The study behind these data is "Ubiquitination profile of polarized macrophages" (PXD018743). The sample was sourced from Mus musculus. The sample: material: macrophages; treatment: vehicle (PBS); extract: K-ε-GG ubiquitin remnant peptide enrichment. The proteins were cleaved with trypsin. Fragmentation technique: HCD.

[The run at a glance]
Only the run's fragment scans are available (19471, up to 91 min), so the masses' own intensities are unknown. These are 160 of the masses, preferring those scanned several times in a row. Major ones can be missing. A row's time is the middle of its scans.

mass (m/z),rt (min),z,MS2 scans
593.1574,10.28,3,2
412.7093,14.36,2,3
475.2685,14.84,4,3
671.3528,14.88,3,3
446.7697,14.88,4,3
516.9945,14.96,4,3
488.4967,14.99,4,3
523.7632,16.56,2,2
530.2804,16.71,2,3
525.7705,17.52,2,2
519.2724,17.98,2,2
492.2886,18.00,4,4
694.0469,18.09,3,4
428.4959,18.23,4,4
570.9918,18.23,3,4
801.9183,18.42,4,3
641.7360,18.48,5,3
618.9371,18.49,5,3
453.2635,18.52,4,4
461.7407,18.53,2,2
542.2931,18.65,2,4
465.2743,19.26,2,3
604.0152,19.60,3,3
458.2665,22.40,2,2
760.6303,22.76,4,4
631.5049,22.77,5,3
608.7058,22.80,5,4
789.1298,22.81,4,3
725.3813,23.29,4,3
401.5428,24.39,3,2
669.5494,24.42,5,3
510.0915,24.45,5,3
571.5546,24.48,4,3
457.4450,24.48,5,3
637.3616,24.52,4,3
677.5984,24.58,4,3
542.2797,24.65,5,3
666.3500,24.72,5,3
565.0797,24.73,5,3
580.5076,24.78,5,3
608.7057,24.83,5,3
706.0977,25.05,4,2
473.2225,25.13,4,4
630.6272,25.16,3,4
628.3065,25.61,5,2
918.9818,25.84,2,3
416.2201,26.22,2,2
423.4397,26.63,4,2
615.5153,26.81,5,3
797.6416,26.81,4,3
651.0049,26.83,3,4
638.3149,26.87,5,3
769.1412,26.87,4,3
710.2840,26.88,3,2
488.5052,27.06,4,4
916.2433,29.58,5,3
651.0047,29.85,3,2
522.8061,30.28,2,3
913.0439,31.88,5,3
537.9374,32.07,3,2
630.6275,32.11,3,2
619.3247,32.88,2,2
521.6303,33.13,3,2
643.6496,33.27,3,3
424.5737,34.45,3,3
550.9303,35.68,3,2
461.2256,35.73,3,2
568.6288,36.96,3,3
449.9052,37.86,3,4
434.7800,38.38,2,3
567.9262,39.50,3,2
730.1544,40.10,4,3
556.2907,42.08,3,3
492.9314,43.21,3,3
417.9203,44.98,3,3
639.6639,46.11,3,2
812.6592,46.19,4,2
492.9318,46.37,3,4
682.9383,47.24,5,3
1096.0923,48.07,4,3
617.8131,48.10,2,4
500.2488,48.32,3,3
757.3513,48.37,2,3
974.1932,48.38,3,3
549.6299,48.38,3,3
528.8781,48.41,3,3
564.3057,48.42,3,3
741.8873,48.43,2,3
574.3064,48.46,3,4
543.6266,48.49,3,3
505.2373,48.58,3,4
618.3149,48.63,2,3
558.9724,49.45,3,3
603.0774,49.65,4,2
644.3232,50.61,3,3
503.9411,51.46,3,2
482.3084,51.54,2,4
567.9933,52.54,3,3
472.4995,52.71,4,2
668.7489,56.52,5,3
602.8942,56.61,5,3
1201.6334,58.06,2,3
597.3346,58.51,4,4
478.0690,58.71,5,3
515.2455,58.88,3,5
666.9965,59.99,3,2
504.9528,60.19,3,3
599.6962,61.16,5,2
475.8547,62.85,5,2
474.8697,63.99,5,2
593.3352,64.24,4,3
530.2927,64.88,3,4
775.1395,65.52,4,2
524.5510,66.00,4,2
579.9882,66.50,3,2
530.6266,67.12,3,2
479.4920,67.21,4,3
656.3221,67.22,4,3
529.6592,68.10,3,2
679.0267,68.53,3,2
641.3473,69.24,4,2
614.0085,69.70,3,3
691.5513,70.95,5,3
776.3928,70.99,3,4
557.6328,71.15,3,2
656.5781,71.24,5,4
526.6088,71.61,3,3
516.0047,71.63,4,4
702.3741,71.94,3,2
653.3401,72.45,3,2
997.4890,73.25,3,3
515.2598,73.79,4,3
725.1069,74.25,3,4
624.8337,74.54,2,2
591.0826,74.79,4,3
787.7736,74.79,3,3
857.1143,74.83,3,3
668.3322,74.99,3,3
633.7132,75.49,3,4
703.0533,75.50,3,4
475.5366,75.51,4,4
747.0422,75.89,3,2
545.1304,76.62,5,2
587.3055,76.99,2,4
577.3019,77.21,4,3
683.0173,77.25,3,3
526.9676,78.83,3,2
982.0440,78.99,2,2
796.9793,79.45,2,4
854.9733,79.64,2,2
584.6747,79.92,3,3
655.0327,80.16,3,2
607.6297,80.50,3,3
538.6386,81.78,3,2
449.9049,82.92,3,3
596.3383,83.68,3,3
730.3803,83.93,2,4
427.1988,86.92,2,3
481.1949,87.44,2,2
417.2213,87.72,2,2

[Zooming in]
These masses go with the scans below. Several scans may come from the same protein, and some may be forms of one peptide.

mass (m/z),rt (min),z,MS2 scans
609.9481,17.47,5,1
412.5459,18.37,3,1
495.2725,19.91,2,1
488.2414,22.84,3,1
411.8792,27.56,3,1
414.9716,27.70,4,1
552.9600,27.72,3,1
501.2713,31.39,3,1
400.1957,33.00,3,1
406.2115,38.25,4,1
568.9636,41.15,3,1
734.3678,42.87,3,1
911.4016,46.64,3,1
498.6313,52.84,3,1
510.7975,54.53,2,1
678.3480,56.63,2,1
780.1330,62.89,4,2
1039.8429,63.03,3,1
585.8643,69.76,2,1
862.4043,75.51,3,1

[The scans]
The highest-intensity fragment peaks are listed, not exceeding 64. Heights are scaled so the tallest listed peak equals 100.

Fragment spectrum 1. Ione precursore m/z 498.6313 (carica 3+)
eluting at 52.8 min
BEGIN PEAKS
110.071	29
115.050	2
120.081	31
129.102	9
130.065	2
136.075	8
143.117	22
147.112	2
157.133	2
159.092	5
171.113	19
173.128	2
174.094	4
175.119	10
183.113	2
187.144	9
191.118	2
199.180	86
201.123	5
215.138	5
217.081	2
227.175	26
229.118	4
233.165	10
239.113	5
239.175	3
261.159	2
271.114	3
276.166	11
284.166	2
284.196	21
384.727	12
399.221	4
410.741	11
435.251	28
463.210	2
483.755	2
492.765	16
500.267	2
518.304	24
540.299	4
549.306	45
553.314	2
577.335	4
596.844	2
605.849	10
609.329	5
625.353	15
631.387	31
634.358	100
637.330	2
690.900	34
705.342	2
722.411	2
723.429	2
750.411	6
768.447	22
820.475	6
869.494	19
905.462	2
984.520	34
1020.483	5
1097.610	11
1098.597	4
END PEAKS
ID: ILGLLDTHLK[GG]TR (0.99)
Source protein: Elongation factor 1-gamma (Eef1g, Q9D8N0)
Fragment assignments: 175.119 (y1), 276.166 (y2), 518.304 (y3), 631.387 (y4), 768.447 (y5), 384.727 (y5(2+)), 869.494 (y6), 435.251 (y6(2+)), 984.520 (y7), 492.765 (y7(2+)), 1097.610 (y8), 549.306 (y8(2+)), 605.849 (y9(2+)), 634.358 (y10(2+)), 690.900 (y11(2+)), 227.175 (b2), 284.196 (b3), 483.755 (y7-H2O(2+)), 540.299 (y8-H2O(2+)), 596.844 (y9-H2O(2+)), 625.353 (y10-H2O(2+)), 199.180 (a2), 143.117 (LG-CO internal), 171.113 (LG internal), 201.123 (LD-CO internal), 217.081 (DT internal), 229.118 (LD internal), 239.113 (TH internal), 399.221 (GLLD internal), 110.071 (immonium H)

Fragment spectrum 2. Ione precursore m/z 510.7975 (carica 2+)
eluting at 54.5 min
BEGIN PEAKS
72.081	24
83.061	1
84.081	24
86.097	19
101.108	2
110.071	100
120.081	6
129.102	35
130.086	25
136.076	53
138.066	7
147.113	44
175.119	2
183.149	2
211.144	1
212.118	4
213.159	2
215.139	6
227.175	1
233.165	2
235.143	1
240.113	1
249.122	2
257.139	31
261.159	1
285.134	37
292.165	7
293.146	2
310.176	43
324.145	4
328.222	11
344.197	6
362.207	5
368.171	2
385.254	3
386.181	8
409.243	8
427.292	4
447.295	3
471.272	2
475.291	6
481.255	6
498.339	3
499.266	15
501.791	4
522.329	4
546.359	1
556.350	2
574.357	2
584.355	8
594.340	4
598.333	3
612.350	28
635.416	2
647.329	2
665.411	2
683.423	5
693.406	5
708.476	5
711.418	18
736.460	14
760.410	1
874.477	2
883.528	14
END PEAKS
ID: HFTLLVYK (0.99)
Source protein: T-lymphocyte surface antigen Ly-9 (Ly9, Q01965)
Fragment assignments: 147.113 (y1), 310.176 (y2), 409.243 (y3), 522.329 (y4), 635.416 (y5), 736.460 (y6), 883.528 (y7), 285.134 (b2), 386.181 (b3), 499.266 (b4), 612.350 (b5), 711.418 (b6), 874.477 (b7), 129.102 (y1-H2O), 130.086 (y1-NH3), 292.165 (y2-H2O), 293.146 (y2-NH3), 368.171 (b3-H2O), 481.255 (b4-H2O), 594.340 (b5-H2O), 693.406 (b6-H2O), 257.139 (a2), 471.272 (a4), 584.355 (a5), 683.423 (a6), 501.791 (prec-H2O(2+)), 213.159 (LV internal), 215.139 (TL internal), 227.175 (LL internal), 249.122 (FT internal), 328.222 (TLL internal), 344.197 (FTL-H2O internal), 362.207 (FTL internal), 427.292 (TLLV internal), 475.291 (FTLL internal), 72.081 (immonium V), 84.081 (immonium K-NH3), 86.097 (immonium L/I), 101.108 (immonium K), 110.071 (immonium H), 120.081 (immonium F), 136.076 (immonium Y)

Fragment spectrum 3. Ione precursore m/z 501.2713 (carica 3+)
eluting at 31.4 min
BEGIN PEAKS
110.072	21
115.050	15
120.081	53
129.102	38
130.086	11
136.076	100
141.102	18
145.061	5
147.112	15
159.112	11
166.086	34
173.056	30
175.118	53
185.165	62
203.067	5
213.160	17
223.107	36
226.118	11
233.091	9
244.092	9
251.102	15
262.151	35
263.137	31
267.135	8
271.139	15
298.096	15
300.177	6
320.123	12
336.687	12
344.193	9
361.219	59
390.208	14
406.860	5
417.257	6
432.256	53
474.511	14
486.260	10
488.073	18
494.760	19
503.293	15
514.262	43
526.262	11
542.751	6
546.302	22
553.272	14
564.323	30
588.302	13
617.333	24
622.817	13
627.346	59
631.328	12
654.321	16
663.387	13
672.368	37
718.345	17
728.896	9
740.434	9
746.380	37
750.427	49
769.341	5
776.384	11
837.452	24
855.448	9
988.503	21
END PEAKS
ID: LVDSVK[GG]ENAGTVR (0.99)
Source protein: Protein pelota homolog (Pelo, Q80X73)
Fragment assignments: 175.118 (y1), 432.256 (y4), 503.293 (y5), 617.333 (y6), 746.380 (y7), 988.503 (y8), 494.760 (y8(2+)), 213.160 (b2), 486.260 (y5-NH3), 185.165 (a2)

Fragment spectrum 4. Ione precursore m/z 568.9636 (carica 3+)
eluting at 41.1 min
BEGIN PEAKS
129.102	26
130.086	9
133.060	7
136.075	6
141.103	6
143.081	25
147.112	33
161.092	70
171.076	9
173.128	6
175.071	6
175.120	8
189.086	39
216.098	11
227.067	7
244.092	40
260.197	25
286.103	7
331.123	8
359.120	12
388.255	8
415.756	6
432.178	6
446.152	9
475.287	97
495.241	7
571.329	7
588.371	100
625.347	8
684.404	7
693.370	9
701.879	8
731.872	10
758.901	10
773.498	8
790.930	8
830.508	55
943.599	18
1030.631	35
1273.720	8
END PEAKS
ID: TSDQDQSLK[GG]ISQLK (0.99)
Source protein: T-lymphocyte surface antigen Ly-9 (Ly9, Q01965)
Fragment assignments: 147.112 (y1), 260.197 (y2), 388.255 (y3), 475.287 (y4), 588.371 (y5), 830.508 (y6), 415.756 (y6(2+)), 943.599 (y7), 1030.631 (y8), 1273.720 (y10), 758.901 (y12(2+)), 189.086 (b2), 432.178 (b4), 129.102 (y1-H2O), 130.086 (y1-NH3), 571.329 (y9-NH3(2+)), 171.076 (b2-H2O), 286.103 (b3-H2O), 161.092 (a2), 216.098 (QS internal), 244.092 (DQ internal), 331.123 (SDQ internal), 359.120 (DQD internal), 446.152 (SDQD internal)

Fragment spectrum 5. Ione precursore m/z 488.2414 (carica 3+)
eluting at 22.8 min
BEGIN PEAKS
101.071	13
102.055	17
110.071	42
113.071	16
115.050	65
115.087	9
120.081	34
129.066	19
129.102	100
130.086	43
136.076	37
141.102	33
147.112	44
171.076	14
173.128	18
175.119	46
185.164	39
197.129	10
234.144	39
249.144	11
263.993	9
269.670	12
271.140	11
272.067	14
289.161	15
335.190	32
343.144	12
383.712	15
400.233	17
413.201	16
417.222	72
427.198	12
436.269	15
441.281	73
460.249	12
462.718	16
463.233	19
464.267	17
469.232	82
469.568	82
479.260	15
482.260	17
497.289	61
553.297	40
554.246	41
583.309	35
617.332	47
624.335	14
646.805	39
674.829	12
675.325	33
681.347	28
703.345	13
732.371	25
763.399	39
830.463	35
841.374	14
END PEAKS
ID: LK[GG]HEC[Carbamidomethyl]GAAFTSK (0.99)
Source protein: Cullin-4A (Cul4a, Q3TCH7) (or a close relative)
Fragment assignments: 147.112 (y1), 234.144 (y2), 335.190 (y3), 482.260 (y4), 553.297 (y5), 624.335 (y6), 681.347 (y7), 554.246 (y10(2+)), 129.102 (y1-H2O), 130.086 (y1-NH3), 102.055 (immonium E), 110.071 (immonium H), 120.081 (immonium F)

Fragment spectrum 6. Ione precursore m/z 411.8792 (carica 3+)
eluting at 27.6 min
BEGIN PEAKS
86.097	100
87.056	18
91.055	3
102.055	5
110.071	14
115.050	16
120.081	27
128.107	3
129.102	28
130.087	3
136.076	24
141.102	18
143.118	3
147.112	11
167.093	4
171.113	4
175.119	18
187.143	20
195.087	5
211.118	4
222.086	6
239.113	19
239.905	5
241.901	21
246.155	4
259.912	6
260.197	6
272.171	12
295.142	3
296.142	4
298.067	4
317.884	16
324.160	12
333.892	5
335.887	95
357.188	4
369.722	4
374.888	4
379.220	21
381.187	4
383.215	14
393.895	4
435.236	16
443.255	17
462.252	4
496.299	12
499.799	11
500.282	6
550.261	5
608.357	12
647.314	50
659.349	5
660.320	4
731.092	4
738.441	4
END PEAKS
ID: LGSSK[GG]PDYPR (0.99)
Source protein: CRKD-binding protein (Trem6l, Q6QX36)
Fragment assignments: 175.119 (y1), 272.171 (y2), 435.236 (y3), 550.261 (y4), 647.314 (y5), 324.160 (y5(2+)), 171.113 (b2), 143.118 (a2), 86.097 (immonium L/I), 136.076 (immonium Y)

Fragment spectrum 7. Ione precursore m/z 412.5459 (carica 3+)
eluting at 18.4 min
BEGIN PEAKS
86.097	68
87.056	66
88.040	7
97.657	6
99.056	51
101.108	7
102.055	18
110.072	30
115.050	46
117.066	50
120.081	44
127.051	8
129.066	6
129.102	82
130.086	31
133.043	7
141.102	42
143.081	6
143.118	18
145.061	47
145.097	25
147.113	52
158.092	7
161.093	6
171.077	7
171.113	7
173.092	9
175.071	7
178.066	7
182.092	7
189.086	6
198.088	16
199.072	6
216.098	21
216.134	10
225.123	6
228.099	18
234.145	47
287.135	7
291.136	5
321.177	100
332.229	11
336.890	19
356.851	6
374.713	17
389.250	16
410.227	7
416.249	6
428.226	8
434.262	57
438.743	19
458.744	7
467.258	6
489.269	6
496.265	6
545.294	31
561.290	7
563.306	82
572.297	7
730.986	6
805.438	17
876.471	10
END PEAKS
ID: GSTNAK[GG]ELSSK (0.99)
Source protein: Thymidylate synthase (Tyms, P07607)
Fragment assignments: 147.113 (y1), 234.145 (y2), 321.177 (y3), 161.093 (y3(2+)), 434.262 (y4), 563.306 (y5), 805.438 (y6), 876.471 (y7), 438.743 (y7(2+)), 145.061 (b2), 129.102 (y1-H2O), 130.086 (y1-NH3), 216.134 (y2-H2O), 416.249 (y4-H2O), 545.294 (y5-H2O), 127.051 (b2-H2O), 228.099 (b3-H2O), 117.066 (a2), 171.077 (ST-H2O internal), 175.071 (SS internal), 189.086 (ST internal), 198.088 (TN-H2O internal), 216.098 (TN internal), 287.135 (TNA internal), 428.226 (NAK[GG] internal), 86.097 (immonium L/I), 87.056 (immonium N), 101.108 (immonium K), 102.055 (immonium E)

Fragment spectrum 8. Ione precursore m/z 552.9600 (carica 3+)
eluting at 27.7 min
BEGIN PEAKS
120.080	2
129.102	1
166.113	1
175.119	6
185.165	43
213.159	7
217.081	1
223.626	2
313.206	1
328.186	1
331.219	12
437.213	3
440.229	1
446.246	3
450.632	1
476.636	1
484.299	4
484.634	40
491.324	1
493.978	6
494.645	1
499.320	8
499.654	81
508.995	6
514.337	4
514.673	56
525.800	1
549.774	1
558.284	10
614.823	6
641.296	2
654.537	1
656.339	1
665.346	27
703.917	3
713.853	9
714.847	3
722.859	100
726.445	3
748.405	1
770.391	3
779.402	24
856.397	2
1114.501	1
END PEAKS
ID: VIDTIK[GG]TNPDDRR (0.99)
Source protein: Thymidylate synthase (Tyms, P07607)
Fragment assignments: 175.119 (y1), 331.219 (y2), 166.113 (y2(2+)), 446.246 (y3), 223.626 (y3(2+)), 437.213 (y7(2+)), 558.284 (y8(2+)), 614.823 (y9(2+)), 665.346 (y10(2+)), 722.859 (y11(2+)), 779.402 (y12(2+)), 213.159 (b2), 328.186 (b3), 313.206 (y2-H2O), 641.296 (y5-NH3), 856.397 (y7-NH3), 656.339 (y10-H2O(2+)), 713.853 (y11-H2O(2+)), 770.391 (y12-H2O(2+)), 185.165 (a2), 217.081 (DT internal)

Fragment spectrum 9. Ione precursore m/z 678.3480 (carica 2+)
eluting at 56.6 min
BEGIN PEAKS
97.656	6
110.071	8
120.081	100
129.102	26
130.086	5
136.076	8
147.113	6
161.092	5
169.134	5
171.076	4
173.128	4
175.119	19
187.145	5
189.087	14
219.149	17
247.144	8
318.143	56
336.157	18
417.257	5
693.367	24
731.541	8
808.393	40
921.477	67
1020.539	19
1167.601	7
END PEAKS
ID: STFVLDEFK[GG]R (0.99)
Source protein: Elongation factor 1-gamma (Eef1g, Q9D8N0)
Fragment assignments: 175.119 (y1), 417.257 (y2), 693.367 (y4), 808.393 (y5), 921.477 (y6), 1020.539 (y7), 1167.601 (y8), 189.087 (b2), 336.157 (b3), 171.076 (b2-H2O), 318.143 (b3-H2O), 161.092 (a2), 219.149 (FV-CO internal), 247.144 (FV internal), 120.081 (immonium F)

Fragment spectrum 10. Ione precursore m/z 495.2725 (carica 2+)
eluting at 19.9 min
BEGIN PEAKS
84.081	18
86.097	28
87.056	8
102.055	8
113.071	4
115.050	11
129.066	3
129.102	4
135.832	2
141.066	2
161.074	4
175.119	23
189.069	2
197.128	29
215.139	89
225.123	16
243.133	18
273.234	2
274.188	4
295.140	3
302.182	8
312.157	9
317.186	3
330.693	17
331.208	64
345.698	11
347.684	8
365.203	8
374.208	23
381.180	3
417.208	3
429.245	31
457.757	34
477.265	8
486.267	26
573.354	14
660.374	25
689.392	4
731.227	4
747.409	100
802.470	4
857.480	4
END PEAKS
ID: ELSSK[GG]GVR (0.99)
Source protein: Thymidylate synthase (Tyms, P07607)
Fragment assignments: 175.119 (y1), 274.188 (y2), 331.208 (y3), 660.374 (y5), 330.693 (y5(2+)), 747.409 (y6), 374.208 (y6(2+)), 243.133 (b2), 365.203 (y6-H2O(2+)), 225.123 (b2-H2O), 312.157 (b3-H2O), 102.055 (a1), 215.139 (a2), 486.267 (prec-H2O(2+)), 417.208 (SSK[GG] internal), 86.097 (immonium L/I)

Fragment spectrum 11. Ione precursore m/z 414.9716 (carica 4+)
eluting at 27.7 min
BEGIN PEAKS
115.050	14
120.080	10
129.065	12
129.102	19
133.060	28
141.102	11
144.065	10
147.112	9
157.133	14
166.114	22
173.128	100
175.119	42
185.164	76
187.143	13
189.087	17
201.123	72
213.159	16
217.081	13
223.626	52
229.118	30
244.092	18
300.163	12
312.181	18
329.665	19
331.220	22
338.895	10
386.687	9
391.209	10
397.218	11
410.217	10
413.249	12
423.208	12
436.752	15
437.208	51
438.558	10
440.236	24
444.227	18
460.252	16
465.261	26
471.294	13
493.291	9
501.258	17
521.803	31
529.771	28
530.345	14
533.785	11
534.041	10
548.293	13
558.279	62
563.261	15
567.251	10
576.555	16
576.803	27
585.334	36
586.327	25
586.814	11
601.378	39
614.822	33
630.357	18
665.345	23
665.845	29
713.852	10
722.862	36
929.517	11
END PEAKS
Same neutral mass as scan 8, at another charge and at about the same time. Shared peaks include that scan's y2, y2(2+), y3(2+), y7(2+), y8(2+), y9(2+), y10(2+) and y11(2+).
ID: VIDTIK[GG]TNPDDRR (0.99)
Source protein: Thymidylate synthase (Tyms, P07607)
Fragment assignments: 175.119 (y1), 331.220 (y2), 166.114 (y2(2+)), 223.626 (y3(2+)), 329.665 (y5(2+)), 386.687 (y6(2+)), 437.208 (y7(2+)), 558.279 (y8(2+)), 614.822 (y9(2+)), 410.217 (y9(3+)), 665.345 (y10(2+)), 722.862 (y11(2+)), 213.159 (b2), 713.852 (y11-H2O(2+)), 185.164 (a2), 665.845 (y10(2+) iso1)

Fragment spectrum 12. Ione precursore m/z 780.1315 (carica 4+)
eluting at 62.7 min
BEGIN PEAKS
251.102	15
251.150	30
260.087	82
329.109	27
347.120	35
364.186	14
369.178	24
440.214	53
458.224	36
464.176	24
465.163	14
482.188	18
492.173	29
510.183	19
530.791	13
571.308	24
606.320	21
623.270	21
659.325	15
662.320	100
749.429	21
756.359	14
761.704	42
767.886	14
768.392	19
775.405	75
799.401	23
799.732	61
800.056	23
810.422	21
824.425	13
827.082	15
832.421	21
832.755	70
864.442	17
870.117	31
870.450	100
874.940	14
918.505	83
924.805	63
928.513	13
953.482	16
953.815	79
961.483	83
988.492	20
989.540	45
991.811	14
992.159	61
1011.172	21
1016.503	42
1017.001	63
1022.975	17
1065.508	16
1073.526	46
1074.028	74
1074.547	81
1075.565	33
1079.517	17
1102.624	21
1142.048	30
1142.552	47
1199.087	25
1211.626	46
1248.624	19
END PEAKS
ID: SGDSYLVLHNGPEEASHLHLWIGQQSSR (0.99)
Source protein: Macrophage-capping protein (Capg, Q99LB4)
Fragment assignments: 662.320 (y6), 775.405 (y7), 961.483 (y8), 1211.626 (y10), 606.320 (y10(2+)), 810.422 (y14(2+)), 874.940 (y15(2+)), 1016.503 (y18(2+)), 1073.526 (y19(2+)), 1142.048 (y20(2+)), 761.704 (y20(3+)), 799.401 (y21(3+)), 832.421 (y22(3+)), 870.117 (y23(3+)), 953.482 (y25(3+)), 260.087 (b3), 347.120 (b4), 510.183 (b5), 623.270 (b6), 329.109 (b4-H2O), 492.173 (b5-H2O), 482.188 (a5), 364.186 (SYL internal), 799.732 (y21(3+) iso1), 1017.001 (y18(2+) iso1), 1074.028 (y19(2+) iso1), 1142.552 (y20(2+) iso1)

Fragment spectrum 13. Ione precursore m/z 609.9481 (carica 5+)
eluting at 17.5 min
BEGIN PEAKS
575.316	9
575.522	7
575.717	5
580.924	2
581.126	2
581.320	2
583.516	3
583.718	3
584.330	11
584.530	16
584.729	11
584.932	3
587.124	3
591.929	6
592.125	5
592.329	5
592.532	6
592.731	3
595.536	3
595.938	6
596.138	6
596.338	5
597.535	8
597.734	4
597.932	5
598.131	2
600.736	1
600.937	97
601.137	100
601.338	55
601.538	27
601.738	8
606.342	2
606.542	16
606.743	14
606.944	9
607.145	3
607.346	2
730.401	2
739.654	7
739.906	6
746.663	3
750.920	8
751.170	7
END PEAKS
ID: no peptide assigned

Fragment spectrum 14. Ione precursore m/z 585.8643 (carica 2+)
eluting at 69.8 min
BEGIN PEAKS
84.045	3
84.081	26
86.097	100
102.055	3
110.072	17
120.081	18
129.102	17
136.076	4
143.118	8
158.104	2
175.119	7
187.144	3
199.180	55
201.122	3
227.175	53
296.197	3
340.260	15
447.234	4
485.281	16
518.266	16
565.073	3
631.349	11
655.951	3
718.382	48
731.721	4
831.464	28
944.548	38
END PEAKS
ID: LLLIATEK[GG]R (0.70); else anything else (0.30)
Source protein: Anillin (Anln, Q8K298), if the peptide is right
Fragment assignments: 175.119 (y1), 718.382 (y5), 831.464 (y6), 944.548 (y7), 227.175 (b2), 340.260 (b3), 199.180 (a2), 84.045 (immonium E-H2O), 86.097 (immonium L/I), 102.055 (immonium E)

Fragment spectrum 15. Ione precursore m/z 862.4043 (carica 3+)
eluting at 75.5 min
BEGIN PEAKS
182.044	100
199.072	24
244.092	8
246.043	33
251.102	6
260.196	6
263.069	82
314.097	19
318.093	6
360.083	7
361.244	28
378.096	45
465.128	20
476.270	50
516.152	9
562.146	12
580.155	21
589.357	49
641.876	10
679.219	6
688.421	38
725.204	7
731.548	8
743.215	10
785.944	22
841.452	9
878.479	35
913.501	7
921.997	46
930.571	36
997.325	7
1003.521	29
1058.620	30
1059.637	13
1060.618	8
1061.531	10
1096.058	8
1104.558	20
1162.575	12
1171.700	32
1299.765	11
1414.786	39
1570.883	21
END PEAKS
ID: DM[Oxidation]DSDYSGQGVDQLQK[GG]VIDTIK (0.99)
Source protein: Thymidylate synthase (Tyms, P07607)
Fragment assignments: 260.196 (y2), 361.244 (y3), 476.270 (y4), 589.357 (y5), 688.421 (y6), 930.571 (y7), 1058.620 (y8), 1171.700 (y9), 1299.765 (y10), 1414.786 (y11), 1570.883 (y13), 785.944 (y13(2+)), 878.479 (y15(2+)), 921.997 (y16(2+)), 1003.521 (y17(2+)), 1104.558 (y19(2+)), 263.069 (b2), 378.096 (b3), 465.128 (b4), 580.155 (b5), 743.215 (b6), 641.876 (y10-NH3(2+)), 841.452 (y14-NH3(2+)), 1096.058 (y19-NH3(2+)), 199.072 (b2-CH4SO), 314.097 (b3-CH4SO), 360.083 (b3-H2O), 562.146 (b5-H2O), 679.219 (b6-CH4SO), 725.204 (b6-H2O), 997.325 (b9-H2O), 244.092 (DQ internal), 251.102 (YS internal), 318.093 (DSD internal)

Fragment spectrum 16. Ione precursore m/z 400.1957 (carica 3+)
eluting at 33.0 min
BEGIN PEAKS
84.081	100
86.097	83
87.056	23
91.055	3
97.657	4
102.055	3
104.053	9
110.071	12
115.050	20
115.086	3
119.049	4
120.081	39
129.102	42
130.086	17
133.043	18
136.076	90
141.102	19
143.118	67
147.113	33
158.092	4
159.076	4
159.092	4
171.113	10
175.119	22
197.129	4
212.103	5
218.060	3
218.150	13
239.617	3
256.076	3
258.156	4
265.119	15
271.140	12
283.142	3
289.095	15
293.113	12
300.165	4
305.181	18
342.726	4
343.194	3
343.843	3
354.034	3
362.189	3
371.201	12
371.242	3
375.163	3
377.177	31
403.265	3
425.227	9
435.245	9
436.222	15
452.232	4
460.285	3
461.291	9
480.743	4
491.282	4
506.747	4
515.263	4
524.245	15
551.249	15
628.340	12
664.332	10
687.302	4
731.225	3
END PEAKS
ID: YEK[GG]LDMSAK (0.95)
Source protein: T-lymphocyte surface antigen Ly-9 (Ly9, Q01965)
Fragment assignments: 147.113 (y1), 218.150 (y2), 305.181 (y3), 436.222 (y4), 551.249 (y5), 664.332 (y6), 293.113 (b2), 129.102 (y1-H2O), 130.086 (y1-NH3), 265.119 (a2), 84.081 (immonium K-NH3), 86.097 (immonium L/I), 102.055 (immonium E), 104.053 (immonium M), 136.076 (immonium Y)

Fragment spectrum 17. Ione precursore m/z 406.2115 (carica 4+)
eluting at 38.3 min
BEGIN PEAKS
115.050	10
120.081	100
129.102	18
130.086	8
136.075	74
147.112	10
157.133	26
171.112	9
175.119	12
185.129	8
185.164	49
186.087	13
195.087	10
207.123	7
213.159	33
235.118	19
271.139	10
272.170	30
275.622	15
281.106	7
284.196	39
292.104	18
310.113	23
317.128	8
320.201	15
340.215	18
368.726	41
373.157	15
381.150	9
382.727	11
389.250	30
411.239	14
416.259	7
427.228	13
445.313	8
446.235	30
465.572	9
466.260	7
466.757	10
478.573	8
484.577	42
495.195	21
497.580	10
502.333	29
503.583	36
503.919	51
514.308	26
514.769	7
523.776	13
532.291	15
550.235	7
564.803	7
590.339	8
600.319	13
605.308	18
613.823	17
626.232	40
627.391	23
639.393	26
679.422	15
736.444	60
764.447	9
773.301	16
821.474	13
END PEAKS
ID: IGDHANMFPHLK[GG]K (0.99)
Source protein: UDP-N-acetylglucosamine--peptide N-acetylglucosaminyltransferase 110 kDa subunit (Ogt, Q8CGY8)
Fragment assignments: 147.112 (y1), 389.250 (y2), 502.333 (y3), 639.393 (y4), 320.201 (y4(2+)), 736.444 (y5), 368.726 (y5(2+)), 564.803 (y8(2+)), 600.319 (y9(2+)), 446.235 (y10(3+)), 484.577 (y11(3+)), 503.583 (y12(3+)), 171.112 (b2), 129.102 (y1-H2O), 130.086 (y1-NH3), 310.113 (GDH internal), 317.128 (ANM internal), 381.150 (GDHA internal), 590.339 (PHLK[GG] internal), 120.081 (immonium F), 503.919 (y12(3+) iso1)

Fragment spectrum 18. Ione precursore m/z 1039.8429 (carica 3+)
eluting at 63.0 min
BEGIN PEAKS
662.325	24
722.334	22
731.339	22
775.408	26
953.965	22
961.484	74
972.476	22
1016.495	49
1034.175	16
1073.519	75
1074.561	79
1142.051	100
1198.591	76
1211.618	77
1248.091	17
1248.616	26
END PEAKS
Same neutral mass as scan 12, in a different charge state and at about the same time. Shared peaks include scan 12's y6, y7, y8, y10, y18(2+), y19(2+) and y20(2+).
ID: SGDSYLVLHNGPEEASHLHLWIGQQSSR (0.90)
Source protein: Macrophage-capping protein (Capg, Q99LB4)
Fragment assignments: 662.325 (y6), 775.408 (y7), 961.484 (y8), 1074.561 (y9), 1211.618 (y10), 1016.495 (y18(2+)), 1073.519 (y19(2+)), 1142.051 (y20(2+)), 1198.591 (y21(2+)), 722.334 (b7), 972.476 (b9), 953.965 (b18(2+)), 1248.091 (b23-H2O(2+)), 1248.616 (b23-NH3(2+)), 1034.175 (prec-NH3(3+))

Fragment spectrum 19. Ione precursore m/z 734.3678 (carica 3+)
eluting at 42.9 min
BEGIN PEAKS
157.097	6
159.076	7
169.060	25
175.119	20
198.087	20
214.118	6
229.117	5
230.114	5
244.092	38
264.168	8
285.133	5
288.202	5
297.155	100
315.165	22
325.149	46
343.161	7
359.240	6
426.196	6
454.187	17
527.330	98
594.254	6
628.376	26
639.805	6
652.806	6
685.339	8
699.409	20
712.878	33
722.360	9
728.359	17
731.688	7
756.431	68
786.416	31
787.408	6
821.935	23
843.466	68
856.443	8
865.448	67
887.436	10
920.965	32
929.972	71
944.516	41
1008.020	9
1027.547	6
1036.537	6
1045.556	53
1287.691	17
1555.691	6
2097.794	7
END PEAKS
ID: EGGVESAFHK[GG]TTSGATPAAIR (0.99)
Source protein: Macrophage-capping protein (Capg, Q99LB4)
Fragment assignments: 175.119 (y1), 288.202 (y2), 359.240 (y3), 527.330 (y5), 264.168 (y5(2+)), 628.376 (y6), 699.409 (y7), 756.431 (y8), 843.466 (y9), 944.516 (y10), 1045.556 (y11), 1287.691 (y12), 712.878 (y13(2+)), 786.416 (y14(2+)), 821.935 (y15(2+)), 865.448 (y16(2+)), 929.972 (y17(2+)), 1008.020 (y19(2+)), 1036.537 (y20(2+)), 244.092 (b3), 343.161 (b4), 1027.547 (y11-H2O), 856.443 (y16-H2O(2+)), 920.965 (y17-H2O(2+)), 169.060 (b2-H2O), 325.149 (b4-H2O), 454.187 (b5-H2O), 1555.691 (b15-H2O), 159.076 (a2), 315.165 (a4), 728.359 (prec-H2O(3+)), 157.097 (GV internal), 214.118 (GGV internal), 229.117 (VE internal), 230.114 (GAT internal), 285.133 (FH internal)

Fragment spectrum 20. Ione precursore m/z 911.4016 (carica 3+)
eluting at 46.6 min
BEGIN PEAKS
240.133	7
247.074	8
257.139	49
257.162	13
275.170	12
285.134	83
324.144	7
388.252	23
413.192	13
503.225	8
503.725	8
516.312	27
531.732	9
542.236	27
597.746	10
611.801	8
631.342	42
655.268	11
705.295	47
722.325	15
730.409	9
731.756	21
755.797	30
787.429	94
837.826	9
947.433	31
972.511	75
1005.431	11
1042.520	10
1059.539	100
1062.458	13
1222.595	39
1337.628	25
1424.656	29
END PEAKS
ID: HFGAEYK[GG]DMDSDYSGQGVDQLQK (0.99)
Source protein: Thymidylate synthase (Tyms, P07607)
Fragment assignments: 275.170 (y2), 388.252 (y3), 516.312 (y4), 631.342 (y5), 730.409 (y6), 787.429 (y7), 972.511 (y9), 1059.539 (y10), 1222.595 (y11), 611.801 (y11(2+)), 1337.628 (y12), 1424.656 (y13), 285.134 (b2), 413.192 (b4), 542.236 (b5), 705.295 (b6), 947.433 (b7), 1062.458 (b8), 531.732 (b8(2+)), 755.797 (b12(2+)), 257.162 (y2-H2O), 1042.520 (y10-NH3), 1005.431 (y17-H2O(2+)), 324.144 (b3-H2O), 257.139 (a2), 247.074 (DM internal)

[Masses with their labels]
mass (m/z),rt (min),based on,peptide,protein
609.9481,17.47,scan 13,unassigned,-
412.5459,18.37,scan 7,GSTNAK[GG]ELSSK,Tyms
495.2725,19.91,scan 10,ELSSK[GG]GVR,Tyms
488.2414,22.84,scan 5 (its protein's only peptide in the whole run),LK[GG]HEC[Carbamidomethyl]GAAFTSK,Cul4a (or a close relative) (rests on one peptide)
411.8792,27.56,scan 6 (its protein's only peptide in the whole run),LGSSK[GG]PDYPR,Trem6l (rests on one peptide)
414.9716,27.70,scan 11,VIDTIK[GG]TNPDDRR,Tyms
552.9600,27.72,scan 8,VIDTIK[GG]TNPDDRR,Tyms
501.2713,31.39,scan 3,LVDSVK[GG]ENAGTVR,Pelo
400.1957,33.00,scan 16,YEK[GG]LDMSAK,Ly9
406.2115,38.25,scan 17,IGDHANMFPHLK[GG]K,Ogt
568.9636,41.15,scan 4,TSDQDQSLK[GG]ISQLK,Ly9
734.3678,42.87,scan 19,EGGVESAFHK[GG]TTSGATPAAIR,Capg
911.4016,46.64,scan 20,HFGAEYK[GG]DMDSDYSGQGVDQLQK,Tyms
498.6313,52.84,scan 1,ILGLLDTHLK[GG]TR,Eef1g
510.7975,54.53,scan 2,HFTLLVYK,Ly9
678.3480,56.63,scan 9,STFVLDEFK[GG]R,Eef1g
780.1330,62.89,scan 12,SGDSYLVLHNGPEEASHLHLWIGQQSSR,Capg
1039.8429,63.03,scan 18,SGDSYLVLHNGPEEASHLHLWIGQQSSR,Capg
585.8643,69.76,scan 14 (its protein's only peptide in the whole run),LLLIATEK[GG]R (uncertain),"Anln, if the peptide is right (rests on one peptide)"
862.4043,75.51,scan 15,DM[Oxidation]DSDYSGQGVDQLQK[GG]VIDTIK,Tyms

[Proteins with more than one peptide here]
- Scans 1 and 9: 2 peptides of Elongation factor 1-gamma (Eef1g, Q9D8N0). These scans cover residues 138-149 and 286-295 of its 437 residues.
- Scans 2, 4 and 16: 3 peptides of T-lymphocyte surface antigen Ly-9 (Ly9, Q01965). These scans cover residues 314-327, 350-357 and 513-521 of its 654 residues.
- Scans 7, 8, 10, 11, 15 and 20: 5 peptides of Thymidylate synthase (Tyms, P07607). These scans cover residues 88-101 and 135-170 of its 307 residues.
- Scans 12, 18 and 19: 2 peptides of Macrophage-capping protein (Capg, Q99LB4). These scans cover residues 44-71 and 118-138 of its 349 residues.